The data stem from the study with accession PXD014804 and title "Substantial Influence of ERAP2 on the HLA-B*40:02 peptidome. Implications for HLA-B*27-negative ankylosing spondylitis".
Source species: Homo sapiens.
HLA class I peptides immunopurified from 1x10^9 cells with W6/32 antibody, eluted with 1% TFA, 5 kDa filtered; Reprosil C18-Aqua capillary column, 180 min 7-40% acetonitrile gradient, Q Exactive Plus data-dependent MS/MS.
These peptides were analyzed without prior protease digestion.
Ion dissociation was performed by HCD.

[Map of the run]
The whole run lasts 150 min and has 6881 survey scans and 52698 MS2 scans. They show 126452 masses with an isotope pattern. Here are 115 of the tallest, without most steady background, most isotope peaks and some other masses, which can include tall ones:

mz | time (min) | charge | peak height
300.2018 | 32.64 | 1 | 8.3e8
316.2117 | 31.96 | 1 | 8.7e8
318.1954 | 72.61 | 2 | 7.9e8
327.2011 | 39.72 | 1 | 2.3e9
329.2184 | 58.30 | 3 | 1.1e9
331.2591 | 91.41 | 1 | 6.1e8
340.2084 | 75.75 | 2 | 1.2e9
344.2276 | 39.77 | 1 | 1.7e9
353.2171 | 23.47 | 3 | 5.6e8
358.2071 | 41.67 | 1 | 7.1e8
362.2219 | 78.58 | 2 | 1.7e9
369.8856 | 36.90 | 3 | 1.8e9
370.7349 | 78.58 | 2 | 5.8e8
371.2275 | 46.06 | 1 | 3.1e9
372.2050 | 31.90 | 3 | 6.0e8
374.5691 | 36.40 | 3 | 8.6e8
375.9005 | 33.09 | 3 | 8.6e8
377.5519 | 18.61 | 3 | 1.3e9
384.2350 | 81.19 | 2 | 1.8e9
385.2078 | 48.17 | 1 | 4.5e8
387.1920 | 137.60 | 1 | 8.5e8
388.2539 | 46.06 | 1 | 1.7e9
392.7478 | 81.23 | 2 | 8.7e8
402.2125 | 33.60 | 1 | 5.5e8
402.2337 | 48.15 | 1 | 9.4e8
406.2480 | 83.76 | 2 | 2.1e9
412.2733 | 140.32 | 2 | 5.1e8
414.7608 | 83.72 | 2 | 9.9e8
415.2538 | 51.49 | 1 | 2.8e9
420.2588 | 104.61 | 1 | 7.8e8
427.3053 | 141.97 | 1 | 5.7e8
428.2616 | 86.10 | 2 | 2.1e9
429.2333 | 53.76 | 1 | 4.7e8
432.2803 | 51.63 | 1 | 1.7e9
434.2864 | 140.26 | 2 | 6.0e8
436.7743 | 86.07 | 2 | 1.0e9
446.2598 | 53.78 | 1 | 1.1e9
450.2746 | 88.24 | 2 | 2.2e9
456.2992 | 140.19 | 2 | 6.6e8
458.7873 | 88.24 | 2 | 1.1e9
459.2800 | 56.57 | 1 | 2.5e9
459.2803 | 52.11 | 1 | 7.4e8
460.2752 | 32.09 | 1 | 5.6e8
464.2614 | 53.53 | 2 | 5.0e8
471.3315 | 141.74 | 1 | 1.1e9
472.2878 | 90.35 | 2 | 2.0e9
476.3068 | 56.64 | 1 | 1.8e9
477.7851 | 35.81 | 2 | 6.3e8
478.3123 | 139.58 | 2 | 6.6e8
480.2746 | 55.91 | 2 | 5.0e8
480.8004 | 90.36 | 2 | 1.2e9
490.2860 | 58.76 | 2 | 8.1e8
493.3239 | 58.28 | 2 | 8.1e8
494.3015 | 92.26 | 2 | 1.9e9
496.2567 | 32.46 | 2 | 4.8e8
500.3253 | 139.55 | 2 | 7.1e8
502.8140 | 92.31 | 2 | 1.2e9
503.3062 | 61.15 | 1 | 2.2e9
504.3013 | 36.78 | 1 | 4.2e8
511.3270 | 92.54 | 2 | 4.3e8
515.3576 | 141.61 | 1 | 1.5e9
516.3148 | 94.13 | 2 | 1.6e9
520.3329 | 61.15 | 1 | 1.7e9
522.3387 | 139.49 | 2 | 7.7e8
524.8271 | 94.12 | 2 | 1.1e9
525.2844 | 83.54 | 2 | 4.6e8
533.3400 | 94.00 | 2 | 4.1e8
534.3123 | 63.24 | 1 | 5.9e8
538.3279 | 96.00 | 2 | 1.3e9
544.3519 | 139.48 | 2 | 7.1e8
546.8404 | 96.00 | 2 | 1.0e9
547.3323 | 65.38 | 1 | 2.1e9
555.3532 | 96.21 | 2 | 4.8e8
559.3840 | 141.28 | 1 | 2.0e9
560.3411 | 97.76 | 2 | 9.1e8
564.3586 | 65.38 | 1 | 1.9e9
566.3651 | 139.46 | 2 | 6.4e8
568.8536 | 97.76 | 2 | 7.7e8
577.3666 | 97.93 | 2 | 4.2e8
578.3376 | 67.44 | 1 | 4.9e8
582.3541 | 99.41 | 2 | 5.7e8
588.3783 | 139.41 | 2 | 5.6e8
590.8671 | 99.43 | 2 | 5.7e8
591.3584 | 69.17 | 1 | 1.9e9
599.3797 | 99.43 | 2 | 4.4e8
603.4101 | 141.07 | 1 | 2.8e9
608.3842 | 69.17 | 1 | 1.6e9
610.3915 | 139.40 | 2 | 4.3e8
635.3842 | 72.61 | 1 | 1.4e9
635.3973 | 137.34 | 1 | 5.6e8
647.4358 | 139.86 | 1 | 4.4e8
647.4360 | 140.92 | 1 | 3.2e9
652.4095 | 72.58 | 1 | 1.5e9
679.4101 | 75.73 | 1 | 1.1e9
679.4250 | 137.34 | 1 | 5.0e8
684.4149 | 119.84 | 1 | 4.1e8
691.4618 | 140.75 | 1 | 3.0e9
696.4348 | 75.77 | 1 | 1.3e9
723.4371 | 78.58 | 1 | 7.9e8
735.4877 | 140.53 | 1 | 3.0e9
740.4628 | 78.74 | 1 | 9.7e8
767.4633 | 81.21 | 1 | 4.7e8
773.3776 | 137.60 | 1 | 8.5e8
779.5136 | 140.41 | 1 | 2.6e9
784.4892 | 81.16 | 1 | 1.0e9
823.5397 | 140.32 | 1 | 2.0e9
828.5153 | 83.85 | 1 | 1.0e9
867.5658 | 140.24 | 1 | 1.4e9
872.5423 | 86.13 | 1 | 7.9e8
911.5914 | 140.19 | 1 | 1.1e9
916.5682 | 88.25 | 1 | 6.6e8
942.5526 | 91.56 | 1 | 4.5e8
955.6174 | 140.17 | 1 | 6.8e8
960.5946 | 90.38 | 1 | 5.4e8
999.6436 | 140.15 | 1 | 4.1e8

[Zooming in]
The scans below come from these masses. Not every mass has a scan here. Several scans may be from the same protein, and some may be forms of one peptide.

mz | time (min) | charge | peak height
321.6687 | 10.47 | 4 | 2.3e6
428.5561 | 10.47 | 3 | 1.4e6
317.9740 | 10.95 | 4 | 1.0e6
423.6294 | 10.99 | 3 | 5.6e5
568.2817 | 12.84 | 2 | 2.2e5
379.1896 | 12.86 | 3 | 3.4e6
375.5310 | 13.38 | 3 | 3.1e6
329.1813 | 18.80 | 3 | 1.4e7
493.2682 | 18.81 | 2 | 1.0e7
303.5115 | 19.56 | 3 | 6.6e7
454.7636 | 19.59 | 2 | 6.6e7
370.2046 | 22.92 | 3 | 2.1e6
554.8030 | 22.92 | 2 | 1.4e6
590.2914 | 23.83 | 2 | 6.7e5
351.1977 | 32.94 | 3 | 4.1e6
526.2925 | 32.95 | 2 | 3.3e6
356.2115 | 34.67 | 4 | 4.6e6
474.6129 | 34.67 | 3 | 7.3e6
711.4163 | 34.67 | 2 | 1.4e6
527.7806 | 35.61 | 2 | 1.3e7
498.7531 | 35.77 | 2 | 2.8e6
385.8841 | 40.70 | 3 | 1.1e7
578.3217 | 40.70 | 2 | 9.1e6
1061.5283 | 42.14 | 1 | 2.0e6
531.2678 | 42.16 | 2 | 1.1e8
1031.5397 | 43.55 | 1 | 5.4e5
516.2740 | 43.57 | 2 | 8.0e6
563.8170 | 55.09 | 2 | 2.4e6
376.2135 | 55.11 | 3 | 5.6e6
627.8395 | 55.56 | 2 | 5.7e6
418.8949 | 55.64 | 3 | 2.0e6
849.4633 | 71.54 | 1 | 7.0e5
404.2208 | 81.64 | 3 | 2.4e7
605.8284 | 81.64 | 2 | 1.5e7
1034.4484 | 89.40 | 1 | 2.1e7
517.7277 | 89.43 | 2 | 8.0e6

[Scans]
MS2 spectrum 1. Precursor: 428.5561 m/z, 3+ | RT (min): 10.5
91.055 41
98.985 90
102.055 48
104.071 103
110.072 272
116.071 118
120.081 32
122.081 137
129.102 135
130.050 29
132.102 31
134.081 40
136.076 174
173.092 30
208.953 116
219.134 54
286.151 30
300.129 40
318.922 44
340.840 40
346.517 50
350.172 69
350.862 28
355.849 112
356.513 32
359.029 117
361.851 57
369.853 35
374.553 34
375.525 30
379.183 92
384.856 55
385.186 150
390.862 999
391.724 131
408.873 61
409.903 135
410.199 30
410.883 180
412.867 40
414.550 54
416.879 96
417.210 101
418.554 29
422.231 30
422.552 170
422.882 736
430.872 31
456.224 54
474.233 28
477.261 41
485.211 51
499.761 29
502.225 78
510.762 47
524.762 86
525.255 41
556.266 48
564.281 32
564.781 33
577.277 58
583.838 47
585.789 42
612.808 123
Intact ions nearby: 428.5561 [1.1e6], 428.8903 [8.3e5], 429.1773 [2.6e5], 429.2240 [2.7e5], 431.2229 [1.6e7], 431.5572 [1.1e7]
Candidate: RESERRNHSL
Certainty: almost certain
Protein: F-box only protein 28 (FBXO28, Q9NVF7)
Labelled peaks:
102.06 → immonium E
110.07 → immonium H
132.10 → y1
219.13 → y2
286.15 → b2
391.72 → y6²⁺
422.55 → parent-H2O³⁺
422.88 → parent-NH3³⁺
456.22 → b7-NH3²⁺
474.23 → a4
499.76 → y8²⁺
502.23 → b4
564.28 → y9²⁺
564.78 → y9²⁺ isotope

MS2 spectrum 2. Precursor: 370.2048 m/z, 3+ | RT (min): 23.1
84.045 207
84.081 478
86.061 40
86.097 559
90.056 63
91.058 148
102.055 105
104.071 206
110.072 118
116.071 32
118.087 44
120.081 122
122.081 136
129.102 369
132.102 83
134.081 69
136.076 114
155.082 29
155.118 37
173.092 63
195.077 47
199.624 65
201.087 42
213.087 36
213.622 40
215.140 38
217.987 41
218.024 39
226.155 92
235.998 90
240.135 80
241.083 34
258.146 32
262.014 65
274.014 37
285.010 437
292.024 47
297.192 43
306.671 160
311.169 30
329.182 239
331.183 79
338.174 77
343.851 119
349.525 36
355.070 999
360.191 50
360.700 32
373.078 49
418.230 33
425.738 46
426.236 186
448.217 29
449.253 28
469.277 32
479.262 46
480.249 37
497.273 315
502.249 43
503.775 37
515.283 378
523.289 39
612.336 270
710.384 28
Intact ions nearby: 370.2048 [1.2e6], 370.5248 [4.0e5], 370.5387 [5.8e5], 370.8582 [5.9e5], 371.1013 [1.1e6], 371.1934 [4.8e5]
Candidate: KEAPAPPKAEA
Certainty: almost certain
Protein: Large ribosomal subunit protein uL23 (RPL23A, P62750)
Labelled peaks:
84.05 → immonium E-H2O
84.08 → immonium K-NH3
90.06 → y1
102.06 → immonium E
201.09 → y2-H2O
213.62 → b4²⁺
240.14 → b2-H2O
258.15 → b2
297.19 → int(PKA)
306.67 → y6²⁺
311.17 → b3-H2O
329.18 → b3
418.23 → y4
426.24 → b4
469.28 → a5
479.26 → b5-H2O
480.25 → b5-NH3
497.27 → b5
515.28 → y5
523.29 → int(PPKAE)
612.34 → y6

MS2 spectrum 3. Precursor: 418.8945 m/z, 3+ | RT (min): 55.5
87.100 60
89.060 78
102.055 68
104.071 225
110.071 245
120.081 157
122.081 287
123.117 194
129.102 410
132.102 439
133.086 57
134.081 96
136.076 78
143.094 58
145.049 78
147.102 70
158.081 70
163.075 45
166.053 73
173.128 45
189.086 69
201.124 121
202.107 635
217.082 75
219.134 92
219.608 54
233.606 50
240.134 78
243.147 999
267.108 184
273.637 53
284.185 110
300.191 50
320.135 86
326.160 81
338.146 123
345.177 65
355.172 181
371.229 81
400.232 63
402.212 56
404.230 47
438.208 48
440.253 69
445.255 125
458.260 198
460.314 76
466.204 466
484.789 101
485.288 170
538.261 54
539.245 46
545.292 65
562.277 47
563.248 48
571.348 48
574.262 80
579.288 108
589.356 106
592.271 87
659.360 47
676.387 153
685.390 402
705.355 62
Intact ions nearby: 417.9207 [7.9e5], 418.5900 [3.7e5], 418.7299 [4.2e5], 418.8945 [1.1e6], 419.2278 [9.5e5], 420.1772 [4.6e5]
Candidate: HEAQLSEKISL
Certainty: almost certain
Protein: Nuclear pore complex protein Nup155 (NUP155, O75694)
Labelled peaks:
102.06 → immonium E
110.07 → immonium H
132.10 → y1
201.12 → y2-H2O
219.13 → y2
233.61 → b4²⁺
267.11 → b2
320.14 → b3-H2O
338.15 → b3
345.18 → int(SEK)
371.23 → int(EKI)
438.21 → a4
458.26 → int(LSEK)
460.31 → y4
466.20 → b4
571.35 → y5-H2O
579.29 → b5
589.36 → y5
659.36 → y6-NH3
676.39 → y6

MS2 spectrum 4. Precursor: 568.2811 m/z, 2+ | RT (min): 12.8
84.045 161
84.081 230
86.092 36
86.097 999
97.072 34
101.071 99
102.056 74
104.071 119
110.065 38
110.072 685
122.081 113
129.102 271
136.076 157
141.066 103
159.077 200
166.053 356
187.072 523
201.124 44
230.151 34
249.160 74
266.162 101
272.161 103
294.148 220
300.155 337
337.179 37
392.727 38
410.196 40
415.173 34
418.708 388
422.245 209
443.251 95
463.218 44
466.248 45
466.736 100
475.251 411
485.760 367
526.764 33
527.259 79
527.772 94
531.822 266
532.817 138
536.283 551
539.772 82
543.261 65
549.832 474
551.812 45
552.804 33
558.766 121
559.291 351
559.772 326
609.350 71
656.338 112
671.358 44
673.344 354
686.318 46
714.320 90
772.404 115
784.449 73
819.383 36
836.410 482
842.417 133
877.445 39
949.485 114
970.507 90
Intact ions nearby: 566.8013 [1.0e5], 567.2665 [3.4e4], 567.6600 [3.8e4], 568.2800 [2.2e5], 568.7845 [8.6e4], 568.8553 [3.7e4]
Candidate: GEIYNHKKM[Oxidation]
Certainty: almost certain
Protein: Asparagine synthetase [glutamine-hydrolyzing] (ASNS, P08243)
Labelled peaks:
84.05 → immonium E-H2O
84.08 → immonium K-NH3
86.10 → immonium L/I
102.06 → immonium E
110.07 → immonium H
136.08 → immonium Y
159.08 → a2
166.05 → y1
187.07 → b2
230.15 → y2-CH4SO
266.16 → int(HK)
272.16 → a3
294.15 → y2
300.16 → b3
337.18 → y5²⁺
410.20 → y6-NH3²⁺
415.17 → int(YNH)
418.71 → y6²⁺
422.25 → y3
443.25 → y7-CH4SO²⁺
463.22 → b4
466.74 → y7-NH3²⁺
475.25 → y7²⁺
485.76 → b8²⁺
536.28 → parent-CH4SO²⁺
539.77 → y8²⁺
559.77 → parent-NH3²⁺
609.35 → y5-CH4SO
673.34 → y5
714.32 → b6
819.38 → y6-NH3
836.41 → y6
842.42 → b7
949.49 → y7
970.51 → b8

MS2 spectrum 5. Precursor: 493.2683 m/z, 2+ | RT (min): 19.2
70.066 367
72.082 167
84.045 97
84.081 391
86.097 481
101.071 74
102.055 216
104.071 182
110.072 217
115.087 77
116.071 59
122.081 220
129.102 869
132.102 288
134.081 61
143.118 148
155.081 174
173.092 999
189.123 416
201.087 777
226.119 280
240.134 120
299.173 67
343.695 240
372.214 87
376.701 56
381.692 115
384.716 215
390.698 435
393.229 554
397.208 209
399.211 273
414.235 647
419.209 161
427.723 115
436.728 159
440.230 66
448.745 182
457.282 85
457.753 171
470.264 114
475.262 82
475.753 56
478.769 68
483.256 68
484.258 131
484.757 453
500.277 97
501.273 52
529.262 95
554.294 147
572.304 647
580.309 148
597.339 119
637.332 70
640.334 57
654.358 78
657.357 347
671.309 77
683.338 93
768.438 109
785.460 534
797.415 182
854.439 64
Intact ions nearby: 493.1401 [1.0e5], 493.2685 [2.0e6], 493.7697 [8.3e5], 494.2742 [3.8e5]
Candidate: AEKKDPQGL
Certainty: almost certain
Protein: Nuclear pore complex protein Nup155 (NUP155, O75694)
Labelled peaks:
70.07 → immonium P
84.05 → immonium E-H2O
84.08 → immonium K-NH3
86.10 → immonium L/I
101.07 → immonium Q
102.06 → immonium E
132.10 → y1
173.09 → a2
189.12 → y2
201.09 → b2
226.12 → int(PQ)
299.17 → y3-H2O
384.72 → y7-NH3²⁺
390.70 → b7-NH3²⁺
393.23 → y7²⁺
397.21 → y4-NH3
399.21 → b7²⁺
414.24 → y4
419.21 → b8-NH3²⁺
427.72 → b8²⁺
448.75 → y8-H2O²⁺
457.28 → b4
457.75 → y8²⁺
484.76 → parent-NH3²⁺
529.26 → y5
554.29 → b5-H2O
572.30 → b5
640.33 → y6-NH3
657.36 → y6
785.46 → y7
797.42 → b7
854.44 → b8

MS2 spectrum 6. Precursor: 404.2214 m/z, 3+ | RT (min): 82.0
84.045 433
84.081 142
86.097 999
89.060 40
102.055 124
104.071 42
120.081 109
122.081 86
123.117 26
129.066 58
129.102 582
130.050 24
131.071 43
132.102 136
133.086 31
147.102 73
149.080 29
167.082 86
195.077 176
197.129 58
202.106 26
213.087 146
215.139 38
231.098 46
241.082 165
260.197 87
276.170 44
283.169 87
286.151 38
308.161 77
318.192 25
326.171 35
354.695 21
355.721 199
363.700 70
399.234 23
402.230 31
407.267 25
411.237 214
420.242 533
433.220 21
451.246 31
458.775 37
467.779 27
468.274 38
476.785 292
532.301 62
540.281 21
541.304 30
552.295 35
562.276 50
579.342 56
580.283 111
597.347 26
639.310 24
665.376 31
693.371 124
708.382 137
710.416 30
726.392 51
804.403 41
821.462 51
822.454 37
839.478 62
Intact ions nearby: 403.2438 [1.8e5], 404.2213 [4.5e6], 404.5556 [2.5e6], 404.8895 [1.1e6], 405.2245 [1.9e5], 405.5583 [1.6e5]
Candidate: EEIERFFKL
Certainty: almost certain
Protein: Nuclear pore complex protein Nup155 (NUP155, O75694)
Labelled peaks:
84.05 → immonium E-H2O
84.08 → immonium K-NH3
86.10 → immonium L/I
102.06 → a1
120.08 → immonium F
132.10 → y1
231.10 → a2
241.08 → b2-H2O
260.20 → y2
276.17 → int(FK)
286.15 → int(ER)
318.19 → y7³⁺
355.72 → y5²⁺
399.23 → int(IER)
407.27 → y3
411.24 → y6-H2O²⁺
420.24 → y6²⁺
433.22 → int(ERF)
451.25 → int(RFF)
467.78 → y7-H2O²⁺
468.27 → y7-NH3²⁺
476.79 → y7²⁺
532.30 → y8-H2O²⁺
540.28 → b8²⁺
541.30 → y8²⁺
579.34 → int(RFFK)
639.31 → b5-H2O
821.46 → y6-H2O
822.45 → y6-NH3
839.48 → y6

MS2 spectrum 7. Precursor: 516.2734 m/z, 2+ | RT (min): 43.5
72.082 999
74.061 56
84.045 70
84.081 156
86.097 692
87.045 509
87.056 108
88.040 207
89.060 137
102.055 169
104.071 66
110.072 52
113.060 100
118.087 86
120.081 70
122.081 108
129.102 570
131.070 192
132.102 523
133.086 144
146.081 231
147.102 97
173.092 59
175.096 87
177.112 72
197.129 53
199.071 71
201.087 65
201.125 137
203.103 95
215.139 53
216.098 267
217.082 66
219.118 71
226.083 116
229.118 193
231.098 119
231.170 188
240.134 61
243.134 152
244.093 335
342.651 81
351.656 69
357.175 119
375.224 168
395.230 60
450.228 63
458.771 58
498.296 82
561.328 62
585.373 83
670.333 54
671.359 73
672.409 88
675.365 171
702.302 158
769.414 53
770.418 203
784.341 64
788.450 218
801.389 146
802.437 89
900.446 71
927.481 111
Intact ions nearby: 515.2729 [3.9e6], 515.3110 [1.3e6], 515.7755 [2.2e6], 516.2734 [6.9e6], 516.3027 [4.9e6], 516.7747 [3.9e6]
Candidate: NELNSVKEV
Certainty: almost certain
Protein: Aftiphilin (AFTPH, Q6ULP2)
Labelled peaks:
72.08 → immonium V
84.05 → immonium E-H2O
84.08 → immonium K-NH3
86.10 → immonium L/I
87.06 → a1
102.06 → immonium E
118.09 → y1
216.10 → a2
226.08 → b2-H2O
229.12 → y2-H2O
244.09 → b2
357.18 → b3
375.22 → y3
561.33 → y5
675.37 → y6
788.45 → y7

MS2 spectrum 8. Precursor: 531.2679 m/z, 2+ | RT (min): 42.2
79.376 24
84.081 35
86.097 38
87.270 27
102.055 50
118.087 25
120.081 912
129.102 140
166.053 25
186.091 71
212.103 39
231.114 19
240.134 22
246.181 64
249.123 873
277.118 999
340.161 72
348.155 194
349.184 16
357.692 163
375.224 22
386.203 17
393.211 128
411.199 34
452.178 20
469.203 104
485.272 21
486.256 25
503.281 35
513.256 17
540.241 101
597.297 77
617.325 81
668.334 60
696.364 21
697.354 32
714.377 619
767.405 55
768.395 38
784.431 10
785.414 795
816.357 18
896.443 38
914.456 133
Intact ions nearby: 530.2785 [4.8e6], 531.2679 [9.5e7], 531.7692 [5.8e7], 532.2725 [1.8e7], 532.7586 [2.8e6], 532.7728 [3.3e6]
Candidate: FEAPNQEKV
Certainty: almost certain
Protein: Proliferating cell nuclear antigen (PCNA, P12004)
Labelled peaks:
84.08 → immonium K-NH3
102.06 → immonium E
118.09 → y1
120.08 → immonium F
212.10 → int(PN)
246.18 → y2
249.12 → a2
277.12 → b2
340.16 → int(PNQ)
348.16 → b3
349.18 → y6-NH3²⁺
357.69 → y6²⁺
375.22 → y3
386.20 → int(QEK)
393.21 → y7²⁺
411.20 → int(APNQ)
469.20 → int(PNQE)
485.27 → y4-H2O
486.26 → y4-NH3
503.28 → y4
597.30 → int(PNQEK)
617.33 → y5
696.36 → y6-H2O
697.35 → y6-NH3
714.38 → y6
767.41 → y7-H2O
768.40 → y7-NH3
785.41 → y7
816.36 → b7
896.44 → y8-H2O
914.46 → y8

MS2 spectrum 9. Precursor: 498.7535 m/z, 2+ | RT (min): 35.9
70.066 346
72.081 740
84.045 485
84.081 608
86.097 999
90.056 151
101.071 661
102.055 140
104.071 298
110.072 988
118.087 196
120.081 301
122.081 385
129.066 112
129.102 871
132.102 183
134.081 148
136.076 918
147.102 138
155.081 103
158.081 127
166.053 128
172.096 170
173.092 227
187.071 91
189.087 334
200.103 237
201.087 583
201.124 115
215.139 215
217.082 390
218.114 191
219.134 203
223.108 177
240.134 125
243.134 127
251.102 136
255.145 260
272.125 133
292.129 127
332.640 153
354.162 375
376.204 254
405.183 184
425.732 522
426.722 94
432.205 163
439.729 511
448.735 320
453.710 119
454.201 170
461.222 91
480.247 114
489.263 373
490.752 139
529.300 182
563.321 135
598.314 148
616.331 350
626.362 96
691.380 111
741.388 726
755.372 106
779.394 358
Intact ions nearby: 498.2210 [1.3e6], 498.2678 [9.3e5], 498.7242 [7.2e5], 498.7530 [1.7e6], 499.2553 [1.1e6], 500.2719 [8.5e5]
Candidate: SEKLASYQA
Certainty: almost certain
Protein: Myc proto-oncogene protein (MYC, P01106)
Labelled peaks:
84.05 → immonium E-H2O
84.08 → immonium K-NH3
86.10 → immonium L/I
90.06 → y1
101.07 → immonium Q
102.06 → immonium E
136.08 → immonium Y
189.09 → a2
200.10 → y2-H2O
201.09 → y2-NH3
217.08 → b2
218.11 → y2
529.30 → b5
616.33 → b6
779.39 → b7

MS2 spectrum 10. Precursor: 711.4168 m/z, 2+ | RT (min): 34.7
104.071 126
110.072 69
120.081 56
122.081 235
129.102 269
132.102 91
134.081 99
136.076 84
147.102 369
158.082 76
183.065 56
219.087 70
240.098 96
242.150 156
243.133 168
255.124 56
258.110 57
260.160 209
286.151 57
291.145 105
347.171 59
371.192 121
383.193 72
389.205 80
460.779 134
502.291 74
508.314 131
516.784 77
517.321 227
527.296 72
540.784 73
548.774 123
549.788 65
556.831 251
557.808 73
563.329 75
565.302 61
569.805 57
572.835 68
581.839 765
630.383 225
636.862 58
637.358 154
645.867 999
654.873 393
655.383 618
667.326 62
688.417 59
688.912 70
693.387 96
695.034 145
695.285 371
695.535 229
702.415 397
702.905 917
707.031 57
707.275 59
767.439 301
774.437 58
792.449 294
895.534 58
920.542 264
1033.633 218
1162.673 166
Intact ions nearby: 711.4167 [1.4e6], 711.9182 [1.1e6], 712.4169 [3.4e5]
Candidate: REQLKHKLEQL
Certainty: almost certain
Protein: Myc proto-oncogene protein (MYC, P01106)
Labelled peaks:
110.07 → immonium H
132.10 → y1
240.10 → int(EQ-H2O)
242.15 → y2-H2O
243.13 → y2-NH3
258.11 → int(EQ)
260.16 → y2
286.15 → b2
371.19 → y3-H2O
389.21 → y3
460.78 → b7²⁺
502.29 → y4
508.31 → b8-H2O²⁺
517.32 → b8²⁺
527.30 → b4
572.84 → b9-H2O²⁺
581.84 → b9²⁺
630.38 → y5
636.86 → b10-H2O²⁺
637.36 → b10-NH3²⁺
645.87 → b10²⁺
655.38 → b5
702.42 → parent-H2O²⁺
702.91 → parent-NH3²⁺
767.44 → y6
774.44 → b6-H2O
792.45 → b6
895.53 → y7
920.54 → b7
1033.63 → b8
1162.67 → b9

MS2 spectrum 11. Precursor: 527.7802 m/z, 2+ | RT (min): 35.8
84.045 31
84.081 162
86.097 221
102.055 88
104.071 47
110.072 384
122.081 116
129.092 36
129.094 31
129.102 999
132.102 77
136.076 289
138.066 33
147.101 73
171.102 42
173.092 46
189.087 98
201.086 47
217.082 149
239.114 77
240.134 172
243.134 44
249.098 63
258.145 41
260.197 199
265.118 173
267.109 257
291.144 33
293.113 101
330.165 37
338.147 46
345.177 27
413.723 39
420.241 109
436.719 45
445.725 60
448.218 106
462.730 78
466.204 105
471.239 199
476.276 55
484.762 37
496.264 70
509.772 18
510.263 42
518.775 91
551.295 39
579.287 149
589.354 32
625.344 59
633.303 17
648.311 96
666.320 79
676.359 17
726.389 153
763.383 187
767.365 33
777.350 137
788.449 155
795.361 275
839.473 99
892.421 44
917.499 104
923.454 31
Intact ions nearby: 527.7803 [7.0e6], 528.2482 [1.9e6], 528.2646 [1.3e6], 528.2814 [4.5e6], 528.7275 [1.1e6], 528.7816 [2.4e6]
Against scan 3, this peptide measures about 200.12 Da lighter. The peaks in common include scan 3's b2, b3, b4, b5 and y1. Moved by the same mass: that scan's y4 to 260.20 (y2 here), y6 to 476.28 (y4 here).
Candidate: HEAQLSEKI
Certainty: almost certain
Protein: Nuclear pore complex protein Nup155 (NUP155, O75694)
Labelled peaks:
84.05 → immonium E-H2O
84.08 → immonium K-NH3
86.10 → immonium L/I
102.06 → immonium E
110.07 → immonium H
132.10 → y1
239.11 → a2
249.10 → b2-H2O
260.20 → y2
267.11 → b2
330.17 → int(LSE)
338.15 → b3
345.18 → int(SEK)
466.20 → b4
476.28 → y4
518.78 → parent-H2O²⁺
551.30 → a5
579.29 → b5
589.35 → y5
648.31 → b6-H2O
666.32 → b6
767.37 → a7
777.35 → b7-H2O
788.45 → y7
795.36 → b7
917.50 → y8
923.45 → b8

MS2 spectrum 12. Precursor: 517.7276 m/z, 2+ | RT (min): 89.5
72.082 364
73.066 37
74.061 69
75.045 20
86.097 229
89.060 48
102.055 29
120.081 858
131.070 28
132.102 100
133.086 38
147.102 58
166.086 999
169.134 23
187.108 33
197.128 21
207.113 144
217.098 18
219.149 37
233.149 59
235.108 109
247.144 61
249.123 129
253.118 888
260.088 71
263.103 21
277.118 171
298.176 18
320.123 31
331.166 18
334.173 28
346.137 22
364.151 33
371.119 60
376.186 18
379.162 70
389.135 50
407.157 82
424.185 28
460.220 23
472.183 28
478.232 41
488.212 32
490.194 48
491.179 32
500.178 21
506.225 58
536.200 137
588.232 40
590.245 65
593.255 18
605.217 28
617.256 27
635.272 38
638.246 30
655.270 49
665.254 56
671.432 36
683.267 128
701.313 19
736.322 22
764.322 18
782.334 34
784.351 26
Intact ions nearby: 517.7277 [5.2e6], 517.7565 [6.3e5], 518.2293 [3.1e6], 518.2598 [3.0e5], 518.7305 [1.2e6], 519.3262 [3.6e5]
Candidate: FESGDFVSF
Certainty: almost certain
Protein: Ubiquitin-like modifier-activating enzyme 1 (UBA1, P22314)
Labelled peaks:
72.08 → immonium V
102.06 → immonium E
120.08 → immonium F
166.09 → y1
187.11 → int(VS)
219.15 → int(FV-CO)
235.11 → y2-H2O
247.14 → int(FV)
249.12 → a2
253.12 → y2
260.09 → int(SGD)
263.10 → int(DF)
277.12 → b2
320.12 → int(GDF)
334.17 → y3-H2O
346.14 → b3-H2O
364.15 → b3
407.16 → int(SGDF)
536.20 → b5
655.27 → a6
665.25 → b6-H2O
683.27 → b6
764.32 → b7-H2O
782.33 → b7

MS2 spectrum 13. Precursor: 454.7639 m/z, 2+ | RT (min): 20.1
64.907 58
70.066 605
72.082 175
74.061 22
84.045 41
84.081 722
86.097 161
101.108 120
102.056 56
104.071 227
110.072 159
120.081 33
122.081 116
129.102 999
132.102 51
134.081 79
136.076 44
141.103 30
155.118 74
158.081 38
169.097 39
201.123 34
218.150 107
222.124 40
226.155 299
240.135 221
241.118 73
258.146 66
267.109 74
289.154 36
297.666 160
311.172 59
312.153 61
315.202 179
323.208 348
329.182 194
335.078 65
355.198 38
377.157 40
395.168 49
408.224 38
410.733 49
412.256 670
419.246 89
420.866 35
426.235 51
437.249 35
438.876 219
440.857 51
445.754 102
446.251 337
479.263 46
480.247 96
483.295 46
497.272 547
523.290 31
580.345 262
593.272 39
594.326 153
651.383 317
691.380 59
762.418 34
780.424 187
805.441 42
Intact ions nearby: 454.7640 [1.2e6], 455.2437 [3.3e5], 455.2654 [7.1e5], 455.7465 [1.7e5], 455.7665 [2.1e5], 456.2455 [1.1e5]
Against scan 2, this peptide measures about 200.08 Da lighter. Recurring here: scan 2's b2, b3, b4 and b5. Shifted by that mass: scan 2's y4 to 218.15 (y2 here), y5 to 315.20 (y3 here), y6 to 412.26 (y4 here).
Candidate: KEAPAPPKA
Certainty: almost certain
Protein: Large ribosomal subunit protein uL23 (RPL23A, P62750)
Labelled peaks:
70.07 → immonium P
84.05 → immonium E-H2O
84.08 → immonium K-NH3
101.11 → a1
102.06 → immonium E
141.10 → int(AP-CO)
169.10 → int(AP)
201.12 → y2-NH3
218.15 → y2
226.16 → int(PK)
240.14 → b2-H2O
241.12 → b2-NH3
258.15 → b2
289.15 → b6-NH3²⁺
297.67 → b6²⁺
311.17 → b3-H2O
312.15 → b3-NH3
315.20 → y3
323.21 → int(PPK)
329.18 → b3
408.22 → b4-H2O
412.26 → y4
426.24 → b4
445.75 → parent-H2O²⁺
446.25 → parent-NH3²⁺
479.26 → b5-H2O
480.25 → b5-NH3
483.30 → y5
497.27 → b5
580.35 → y6
594.33 → b6
651.38 → y7
691.38 → b7
762.42 → y8-H2O
780.42 → y8

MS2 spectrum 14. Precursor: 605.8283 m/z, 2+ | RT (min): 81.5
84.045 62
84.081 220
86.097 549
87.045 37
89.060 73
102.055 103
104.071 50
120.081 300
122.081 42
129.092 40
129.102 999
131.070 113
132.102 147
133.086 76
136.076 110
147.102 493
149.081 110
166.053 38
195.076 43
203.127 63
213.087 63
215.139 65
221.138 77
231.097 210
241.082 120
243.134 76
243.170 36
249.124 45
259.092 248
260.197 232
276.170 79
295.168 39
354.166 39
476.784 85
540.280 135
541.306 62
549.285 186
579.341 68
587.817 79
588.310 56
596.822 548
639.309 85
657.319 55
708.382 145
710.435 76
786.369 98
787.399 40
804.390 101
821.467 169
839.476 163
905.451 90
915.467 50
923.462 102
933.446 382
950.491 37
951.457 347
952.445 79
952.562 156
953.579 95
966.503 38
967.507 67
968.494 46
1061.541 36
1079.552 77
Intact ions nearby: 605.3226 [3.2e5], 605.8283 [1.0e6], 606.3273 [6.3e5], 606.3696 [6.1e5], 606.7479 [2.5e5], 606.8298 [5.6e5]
Same neutral mass as scan 6, at another charge and at about the same time. The peaks in common include that scan's b8²⁺, y1, y2, y6, y7²⁺ and y8²⁺.
Candidate: EEIERFFKL
Certainty: almost certain
Protein: Nuclear pore complex protein Nup155 (NUP155, O75694)
Labelled peaks:
84.05 → immonium E-H2O
84.08 → immonium K-NH3
86.10 → immonium L/I
102.06 → a1
120.08 → immonium F
132.10 → y1
215.14 → int(EI-CO)
231.10 → a2
241.08 → b2-H2O
243.13 → int(EI)
243.17 → y2-NH3
259.09 → b2
260.20 → y2
276.17 → int(FK)
354.17 → b3-H2O
476.78 → y7²⁺
540.28 → b8²⁺
541.31 → y8²⁺
579.34 → int(RFFK)
596.82 → parent-H2O²⁺
639.31 → b5-H2O
657.32 → b5
710.44 → y5
804.39 → b6
821.47 → y6-H2O
839.48 → y6
923.46 → a7
933.45 → b7-H2O
951.46 → b7
952.56 → y7
1061.54 → b8-H2O
1079.55 → b8

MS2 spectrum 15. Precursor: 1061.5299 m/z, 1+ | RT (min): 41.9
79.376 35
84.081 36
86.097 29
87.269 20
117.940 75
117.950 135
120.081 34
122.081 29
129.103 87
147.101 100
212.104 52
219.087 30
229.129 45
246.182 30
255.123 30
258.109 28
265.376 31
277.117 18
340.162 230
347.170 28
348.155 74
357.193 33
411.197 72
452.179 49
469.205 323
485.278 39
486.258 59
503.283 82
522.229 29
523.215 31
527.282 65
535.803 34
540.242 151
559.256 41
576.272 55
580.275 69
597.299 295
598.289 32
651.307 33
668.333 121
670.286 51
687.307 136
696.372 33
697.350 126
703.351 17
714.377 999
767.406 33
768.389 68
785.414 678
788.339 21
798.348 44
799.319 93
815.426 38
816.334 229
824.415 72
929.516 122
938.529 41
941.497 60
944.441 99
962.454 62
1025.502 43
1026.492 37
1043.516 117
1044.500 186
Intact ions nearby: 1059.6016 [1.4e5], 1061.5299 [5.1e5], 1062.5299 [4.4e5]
The same neutral mass as scan 8, in a different charge state and at about the same time. Shared peaks include that scan's b2, b3, y2, y4, y6 and y7.
Candidate: FEAPNQEKV
Certainty: almost certain
Protein: Proliferating cell nuclear antigen (PCNA, P12004)
Labelled peaks:
84.08 → immonium K-NH3
120.08 → immonium F
212.10 → int(PN)
246.18 → y2
258.11 → int(QE)
277.12 → b2
340.16 → int(PNQ)
348.16 → b3
411.20 → int(APNQ)
469.21 → int(PNQE)
485.28 → y4-H2O
486.26 → y4-NH3
503.28 → y4
559.26 → b5
597.30 → int(PNQEK)
670.29 → b6-NH3
687.31 → b6
696.37 → y6-H2O
697.35 → y6-NH3
714.38 → y6
767.41 → y7-H2O
768.39 → y7-NH3
785.41 → y7
798.35 → b7-H2O
799.32 → b7-NH3
944.44 → b8
1043.52 → parent-H2O
1044.50 → parent-NH3

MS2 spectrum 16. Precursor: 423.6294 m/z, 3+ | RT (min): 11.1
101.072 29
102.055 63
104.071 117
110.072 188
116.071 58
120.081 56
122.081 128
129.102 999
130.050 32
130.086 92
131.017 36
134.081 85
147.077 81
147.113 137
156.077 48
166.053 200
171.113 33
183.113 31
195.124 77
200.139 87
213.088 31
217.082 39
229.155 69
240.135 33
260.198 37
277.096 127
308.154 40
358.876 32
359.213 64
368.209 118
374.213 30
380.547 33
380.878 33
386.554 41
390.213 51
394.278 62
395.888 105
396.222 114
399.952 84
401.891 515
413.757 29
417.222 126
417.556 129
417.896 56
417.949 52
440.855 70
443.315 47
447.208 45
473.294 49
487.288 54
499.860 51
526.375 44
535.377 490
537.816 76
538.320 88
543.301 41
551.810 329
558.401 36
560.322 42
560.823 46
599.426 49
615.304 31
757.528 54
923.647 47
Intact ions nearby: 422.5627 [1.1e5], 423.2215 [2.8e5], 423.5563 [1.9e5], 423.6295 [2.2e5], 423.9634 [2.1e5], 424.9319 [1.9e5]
Candidate: AKALKAKKAVLK
Certainty: almost certain
Protein: Large ribosomal subunit protein uL23 (RPL23A, P62750)
Labelled peaks:
129.10 → y1-H2O
130.09 → y1-NH3
147.11 → y1
183.11 → b2-NH3
200.14 → b2
260.20 → y2
399.95 → y11³⁺
417.95 → parent-NH3³⁺
443.32 → y8²⁺
499.86 → y9²⁺
535.38 → y10²⁺
558.40 → y5
599.43 → y11²⁺
757.53 → y7

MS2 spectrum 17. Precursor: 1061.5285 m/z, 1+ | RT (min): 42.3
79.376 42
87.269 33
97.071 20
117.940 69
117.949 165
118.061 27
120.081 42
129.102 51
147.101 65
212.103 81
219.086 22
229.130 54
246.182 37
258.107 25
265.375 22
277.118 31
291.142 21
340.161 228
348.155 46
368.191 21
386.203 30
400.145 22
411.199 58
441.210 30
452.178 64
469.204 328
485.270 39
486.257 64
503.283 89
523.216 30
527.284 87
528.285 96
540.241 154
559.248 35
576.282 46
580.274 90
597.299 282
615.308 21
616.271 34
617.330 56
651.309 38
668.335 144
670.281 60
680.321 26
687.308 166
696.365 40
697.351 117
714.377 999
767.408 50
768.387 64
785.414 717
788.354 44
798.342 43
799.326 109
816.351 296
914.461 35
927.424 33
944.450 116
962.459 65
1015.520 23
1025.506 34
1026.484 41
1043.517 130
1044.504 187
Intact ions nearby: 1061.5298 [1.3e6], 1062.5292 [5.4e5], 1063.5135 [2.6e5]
The same neutral mass as scan 8, at another charge and at about the same time. The peaks in common include scan 8's b3, b7, y2, y4, y5, y6, y7 and y8.
Candidate: FEAPNQEKV
Certainty: almost certain
Protein: Proliferating cell nuclear antigen (PCNA, P12004)
Labelled peaks:
120.08 → immonium F
212.10 → int(PN)
246.18 → y2
258.11 → int(QE)
277.12 → b2
340.16 → int(PNQ)
348.16 → b3
368.19 → int(QEK-H2O)
386.20 → int(QEK)
411.20 → int(APNQ)
469.20 → int(PNQE)
485.27 → y4-H2O
486.26 → y4-NH3
503.28 → y4
559.25 → b5
597.30 → int(PNQEK)
617.33 → y5
670.28 → b6-NH3
687.31 → b6
696.37 → y6-H2O
697.35 → y6-NH3
714.38 → y6
767.41 → y7-H2O
768.39 → y7-NH3
785.41 → y7
788.35 → a7
798.34 → b7-H2O
799.33 → b7-NH3
816.35 → b7
914.46 → y8
927.42 → b8-NH3
944.45 → b8
1043.52 → parent-H2O
1044.50 → parent-NH3

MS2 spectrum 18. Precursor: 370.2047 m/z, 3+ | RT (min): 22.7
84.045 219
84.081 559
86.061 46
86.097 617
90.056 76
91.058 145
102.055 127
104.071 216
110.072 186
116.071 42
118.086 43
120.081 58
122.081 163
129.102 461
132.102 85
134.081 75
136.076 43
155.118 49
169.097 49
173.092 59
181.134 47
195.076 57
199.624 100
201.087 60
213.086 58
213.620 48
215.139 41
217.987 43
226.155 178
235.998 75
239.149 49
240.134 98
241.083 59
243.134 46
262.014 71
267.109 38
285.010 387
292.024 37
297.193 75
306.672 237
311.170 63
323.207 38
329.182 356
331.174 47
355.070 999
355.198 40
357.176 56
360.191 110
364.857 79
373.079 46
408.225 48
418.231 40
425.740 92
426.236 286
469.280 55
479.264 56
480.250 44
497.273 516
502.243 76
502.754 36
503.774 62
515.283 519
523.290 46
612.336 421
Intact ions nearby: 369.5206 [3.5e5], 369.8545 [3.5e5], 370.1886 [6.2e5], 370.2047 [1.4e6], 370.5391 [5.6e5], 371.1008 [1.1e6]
Same precursor as scan 2 and at about the same time. Recurring here: scan 2's b4, b4²⁺, b5, y1, y4, y5, y6 and y6²⁺.
Candidate: KEAPAPPKAEA
Certainty: almost certain
Protein: Large ribosomal subunit protein uL23 (RPL23A, P62750)
Labelled peaks:
84.05 → immonium E-H2O
84.08 → immonium K-NH3
90.06 → y1
102.06 → immonium E
201.09 → y2-H2O
213.62 → b4²⁺
240.13 → b2-H2O
297.19 → int(PKA)
306.67 → y6²⁺
311.17 → b3-H2O
323.21 → int(PPK)
329.18 → b3
408.23 → b4-H2O
418.23 → y4
426.24 → b4
469.28 → a5
479.26 → b5-H2O
480.25 → b5-NH3
497.27 → b5
515.28 → y5
523.29 → int(PPKAE)
612.34 → y6

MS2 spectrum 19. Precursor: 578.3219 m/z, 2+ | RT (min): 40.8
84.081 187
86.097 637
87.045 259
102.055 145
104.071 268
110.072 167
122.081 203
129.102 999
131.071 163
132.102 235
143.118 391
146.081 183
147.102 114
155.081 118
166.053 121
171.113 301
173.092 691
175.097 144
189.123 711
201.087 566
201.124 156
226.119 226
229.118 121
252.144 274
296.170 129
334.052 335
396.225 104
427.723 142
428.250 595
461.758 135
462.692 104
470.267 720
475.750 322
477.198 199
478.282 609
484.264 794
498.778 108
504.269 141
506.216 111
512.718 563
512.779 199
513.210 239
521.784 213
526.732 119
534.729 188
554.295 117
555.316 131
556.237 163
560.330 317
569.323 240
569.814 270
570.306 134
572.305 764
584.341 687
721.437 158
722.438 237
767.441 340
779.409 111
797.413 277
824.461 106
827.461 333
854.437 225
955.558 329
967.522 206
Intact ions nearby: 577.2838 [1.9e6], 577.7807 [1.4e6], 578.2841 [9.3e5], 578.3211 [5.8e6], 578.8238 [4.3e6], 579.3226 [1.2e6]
Against scan 5, this peptide measures about 170.11 Da heavier. Recurring here: scan 5's b2, b5, b7, b8, b8²⁺, y1 and y2. Shifted by that mass, divided by the ion's charge: scan 5's b7²⁺ to 484.26 (b9²⁺ here), y4 to 584.34 (y6 here), y6 to 827.46 (y8 here), y7 to 955.56 (y9 here), y7²⁺ to 478.28 (y9²⁺ here).
Candidate: AEKKDPQGLGL
Certainty: almost certain
Protein: Nuclear pore complex protein Nup155 (NUP155, O75694)
Labelled peaks:
84.08 → immonium K-NH3
86.10 → immonium L/I
102.06 → immonium E
132.10 → y1
171.11 → y2-H2O
173.09 → a2
189.12 → y2
201.09 → b2
226.12 → int(PQ)
396.23 → int(PQGL)
427.72 → b8²⁺
475.75 → b9-NH3²⁺
478.28 → y9²⁺
484.26 → b9²⁺
512.78 → b10²⁺
554.30 → b5-H2O
569.32 → parent-H2O²⁺
569.81 → parent-NH3²⁺
572.31 → b5
584.34 → y6
779.41 → b7-H2O
797.41 → b7
827.46 → y8
854.44 → b8
955.56 → y9
967.52 → b9

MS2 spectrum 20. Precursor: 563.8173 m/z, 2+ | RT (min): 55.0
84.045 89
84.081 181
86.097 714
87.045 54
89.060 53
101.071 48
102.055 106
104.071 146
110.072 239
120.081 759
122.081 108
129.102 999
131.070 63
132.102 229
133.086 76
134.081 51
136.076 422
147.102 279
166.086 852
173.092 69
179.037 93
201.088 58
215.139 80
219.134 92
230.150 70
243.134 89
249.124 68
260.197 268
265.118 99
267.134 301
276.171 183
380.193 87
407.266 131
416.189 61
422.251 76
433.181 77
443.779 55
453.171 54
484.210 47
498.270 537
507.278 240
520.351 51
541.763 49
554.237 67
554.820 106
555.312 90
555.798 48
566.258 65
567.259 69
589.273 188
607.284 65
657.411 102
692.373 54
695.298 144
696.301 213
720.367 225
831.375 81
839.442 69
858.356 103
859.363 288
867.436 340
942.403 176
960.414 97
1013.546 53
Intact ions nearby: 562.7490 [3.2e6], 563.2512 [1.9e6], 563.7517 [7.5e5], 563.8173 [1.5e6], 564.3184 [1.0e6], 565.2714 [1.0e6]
Candidate: [Gln->pyro-Glu]-QETKHIFKI
Certainty: almost certain
Protein: Ribonuclease P protein subunit p29 (POP4, O95707)
Labelled peaks:
84.05 → a1
84.08 → immonium K-NH3
86.10 → immonium L/I
101.07 → immonium Q
102.06 → immonium E
110.07 → immonium H
120.08 → immonium F
132.10 → y1
260.20 → y2
407.27 → y3
443.78 → y7²⁺
498.27 → b8²⁺
520.35 → y4
589.27 → b5-H2O
607.28 → b5
657.41 → y5
692.37 → a6
720.37 → b6
839.44 → a7
867.44 → b7

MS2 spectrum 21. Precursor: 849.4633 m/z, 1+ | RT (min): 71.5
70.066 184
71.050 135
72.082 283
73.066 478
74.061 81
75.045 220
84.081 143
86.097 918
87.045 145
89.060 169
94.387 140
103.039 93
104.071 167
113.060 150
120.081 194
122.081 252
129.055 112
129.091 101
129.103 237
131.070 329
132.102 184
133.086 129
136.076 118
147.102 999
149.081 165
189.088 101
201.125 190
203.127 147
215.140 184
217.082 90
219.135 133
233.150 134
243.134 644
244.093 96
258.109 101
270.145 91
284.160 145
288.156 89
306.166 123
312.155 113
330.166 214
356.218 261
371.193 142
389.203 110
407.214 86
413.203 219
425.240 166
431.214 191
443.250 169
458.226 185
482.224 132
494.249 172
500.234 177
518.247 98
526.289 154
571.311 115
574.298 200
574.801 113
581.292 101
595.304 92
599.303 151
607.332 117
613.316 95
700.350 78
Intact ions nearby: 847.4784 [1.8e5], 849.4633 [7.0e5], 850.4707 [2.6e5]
Candidate: LEISTSSL
Certainty: highly likely
Protein: Aftiphilin (AFTPH, Q6ULP2)
Labelled peaks:
74.06 → immonium T
86.10 → immonium L/I
132.10 → y1
201.13 → y2-H2O
215.14 → a2
219.14 → y2
243.13 → b2
288.16 → y3-H2O
306.17 → y3
312.16 → int(EIS-H2O)
330.17 → int(EIS)
356.22 → b3
389.20 → y4-H2O
407.21 → y4
425.24 → b4-H2O
431.21 → int(EIST)
443.25 → b4
494.25 → y5
526.29 → b5-H2O
607.33 → y6
613.32 → b6-H2O
700.35 → b7-H2O

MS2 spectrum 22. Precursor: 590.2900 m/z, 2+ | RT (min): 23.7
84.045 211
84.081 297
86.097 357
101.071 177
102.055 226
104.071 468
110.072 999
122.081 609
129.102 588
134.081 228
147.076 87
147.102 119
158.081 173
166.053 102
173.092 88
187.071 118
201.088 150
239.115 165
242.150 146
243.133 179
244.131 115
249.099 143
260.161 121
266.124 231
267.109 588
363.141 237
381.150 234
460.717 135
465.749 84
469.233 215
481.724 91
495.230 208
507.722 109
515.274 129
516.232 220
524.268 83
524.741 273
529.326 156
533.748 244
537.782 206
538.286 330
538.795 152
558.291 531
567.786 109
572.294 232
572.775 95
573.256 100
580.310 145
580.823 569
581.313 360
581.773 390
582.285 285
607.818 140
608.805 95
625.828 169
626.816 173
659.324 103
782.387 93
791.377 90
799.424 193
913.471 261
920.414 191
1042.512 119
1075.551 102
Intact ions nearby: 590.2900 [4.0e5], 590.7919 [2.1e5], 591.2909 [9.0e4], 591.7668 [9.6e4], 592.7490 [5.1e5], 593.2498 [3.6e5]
Candidate: HENPKANEQL
Certainty: almost certain
Protein: N-acetyltransferase ESCO1 (ESCO1, Q5FWF5)
Labelled peaks:
84.05 → immonium E-H2O
84.08 → immonium K-NH3
86.10 → immonium L/I
101.07 → immonium Q
102.06 → immonium E
110.07 → immonium H
239.12 → a2
242.15 → y2-H2O
243.13 → y2-NH3
249.10 → b2-H2O
260.16 → y2
267.11 → b2
363.14 → b3-H2O
381.15 → b3
460.72 → b8²⁺
516.23 → b9-NH3²⁺
524.74 → b9²⁺
581.77 → parent-NH3²⁺
659.32 → b6-H2O
791.38 → b7
799.42 → y7
913.47 → y8
920.41 → b8
1042.51 → y9

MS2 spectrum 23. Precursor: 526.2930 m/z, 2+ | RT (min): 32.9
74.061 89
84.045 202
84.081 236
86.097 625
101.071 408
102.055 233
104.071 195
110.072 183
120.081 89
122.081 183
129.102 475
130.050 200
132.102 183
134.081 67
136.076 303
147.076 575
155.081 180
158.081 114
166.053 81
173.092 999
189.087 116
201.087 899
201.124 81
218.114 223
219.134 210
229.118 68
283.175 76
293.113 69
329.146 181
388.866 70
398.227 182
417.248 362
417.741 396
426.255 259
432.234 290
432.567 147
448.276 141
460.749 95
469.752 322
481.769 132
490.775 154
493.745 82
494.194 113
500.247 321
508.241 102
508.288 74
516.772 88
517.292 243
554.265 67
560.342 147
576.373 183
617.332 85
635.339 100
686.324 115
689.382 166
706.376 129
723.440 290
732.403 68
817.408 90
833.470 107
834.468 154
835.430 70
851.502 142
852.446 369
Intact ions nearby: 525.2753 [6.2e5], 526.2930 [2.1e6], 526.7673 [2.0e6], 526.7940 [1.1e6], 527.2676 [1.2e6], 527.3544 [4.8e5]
Candidate: AEQFKKTSL
Certainty: almost certain
Protein: A-kinase anchor protein 8 (AKAP8, O43823)
Labelled peaks:
74.06 → immonium T
84.05 → immonium E-H2O
84.08 → immonium K-NH3
86.10 → immonium L/I
101.07 → immonium Q
102.06 → immonium E
120.08 → immonium F
132.10 → y1
173.09 → a2
189.09 → int(TS)
201.09 → b2
201.12 → y2-H2O
219.13 → y2
329.15 → b3
417.25 → y7-H2O²⁺
417.74 → y7-NH3²⁺
426.26 → y7²⁺
448.28 → y4
460.75 → b8²⁺
481.77 → y8-H2O²⁺
490.78 → y8²⁺
517.29 → parent-H2O²⁺
576.37 → y5
723.44 → y6
732.40 → b6
834.47 → y7-NH3
851.50 → y7

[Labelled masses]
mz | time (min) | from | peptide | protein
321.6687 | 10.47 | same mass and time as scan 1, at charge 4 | RESERRNHSL | FBXO28
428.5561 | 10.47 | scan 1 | RESERRNHSL | FBXO28
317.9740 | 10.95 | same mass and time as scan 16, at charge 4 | AKALKAKKAVLK | RPL23A
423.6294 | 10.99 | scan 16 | AKALKAKKAVLK | RPL23A
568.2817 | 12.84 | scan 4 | GEIYNHKKM[Oxidation] | ASNS
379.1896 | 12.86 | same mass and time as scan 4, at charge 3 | GEIYNHKKM[Oxidation] | ASNS
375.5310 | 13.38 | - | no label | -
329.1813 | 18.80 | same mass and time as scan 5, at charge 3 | AEKKDPQGL | NUP155
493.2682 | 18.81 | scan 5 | AEKKDPQGL | NUP155
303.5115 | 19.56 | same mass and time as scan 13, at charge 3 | KEAPAPPKA | RPL23A
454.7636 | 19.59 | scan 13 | KEAPAPPKA | RPL23A
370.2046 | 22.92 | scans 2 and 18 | KEAPAPPKAEA | RPL23A
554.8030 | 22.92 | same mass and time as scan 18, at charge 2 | KEAPAPPKAEA | RPL23A
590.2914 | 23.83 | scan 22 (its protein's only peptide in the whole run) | HENPKANEQL | ESCO1 (rests on one peptide)
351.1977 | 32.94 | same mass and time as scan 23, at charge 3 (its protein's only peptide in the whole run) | AEQFKKTSL | AKAP8 (rests on one peptide)
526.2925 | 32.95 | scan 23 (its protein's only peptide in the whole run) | AEQFKKTSL | AKAP8 (rests on one peptide)
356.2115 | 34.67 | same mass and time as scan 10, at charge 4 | REQLKHKLEQL | MYC
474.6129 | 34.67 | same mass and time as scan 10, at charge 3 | REQLKHKLEQL | MYC
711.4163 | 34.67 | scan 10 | REQLKHKLEQL | MYC
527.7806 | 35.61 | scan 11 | HEAQLSEKI | NUP155
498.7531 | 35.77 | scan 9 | SEKLASYQA | MYC
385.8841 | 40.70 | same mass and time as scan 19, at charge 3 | AEKKDPQGLGL | NUP155
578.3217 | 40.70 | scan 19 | AEKKDPQGLGL | NUP155
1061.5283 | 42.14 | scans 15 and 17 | FEAPNQEKV | PCNA
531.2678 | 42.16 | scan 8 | FEAPNQEKV | PCNA
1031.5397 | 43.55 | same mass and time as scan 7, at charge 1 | NELNSVKEV | AFTPH
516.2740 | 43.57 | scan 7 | NELNSVKEV | AFTPH
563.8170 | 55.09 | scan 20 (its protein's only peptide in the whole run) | [Gln->pyro-Glu]-QETKHIFKI | POP4 (rests on one peptide)
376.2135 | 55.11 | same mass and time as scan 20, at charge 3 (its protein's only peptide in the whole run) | [Gln->pyro-Glu]-QETKHIFKI | POP4 (rests on one peptide)
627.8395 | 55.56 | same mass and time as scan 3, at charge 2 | HEAQLSEKISL | NUP155
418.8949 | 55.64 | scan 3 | HEAQLSEKISL | NUP155
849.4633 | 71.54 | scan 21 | LEISTSSL | AFTPH
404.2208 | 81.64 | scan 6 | EEIERFFKL | NUP155
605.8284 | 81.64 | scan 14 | EEIERFFKL | NUP155
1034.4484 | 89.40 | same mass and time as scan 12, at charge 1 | FESGDFVSF | UBA1
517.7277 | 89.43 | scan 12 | FESGDFVSF | UBA1

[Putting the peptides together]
- Scans 2, 13, 16 and 18: 3 peptides of Large ribosomal subunit protein uL23 (RPL23A, P62750). These scans cover residues 7-17 and 19-30 of its 156 residues.
- Scans 3, 5, 6, 11, 14 and 19: 5 peptides of Nuclear pore complex protein Nup155 (NUP155, O75694). These scans cover residues 533-541, 768-778 and 937-947 of its 1391 residues.
- Scans 7 and 21: 2 peptides of Aftiphilin (AFTPH, Q6ULP2). These scans cover residues 271-279 and 860-867 of its 936 residues.
- Scans 9 and 10: 2 peptides of Myc proto-oncogene protein (MYC, P01106). These scans cover residues 161-169 and 439-449 of its 454 residues.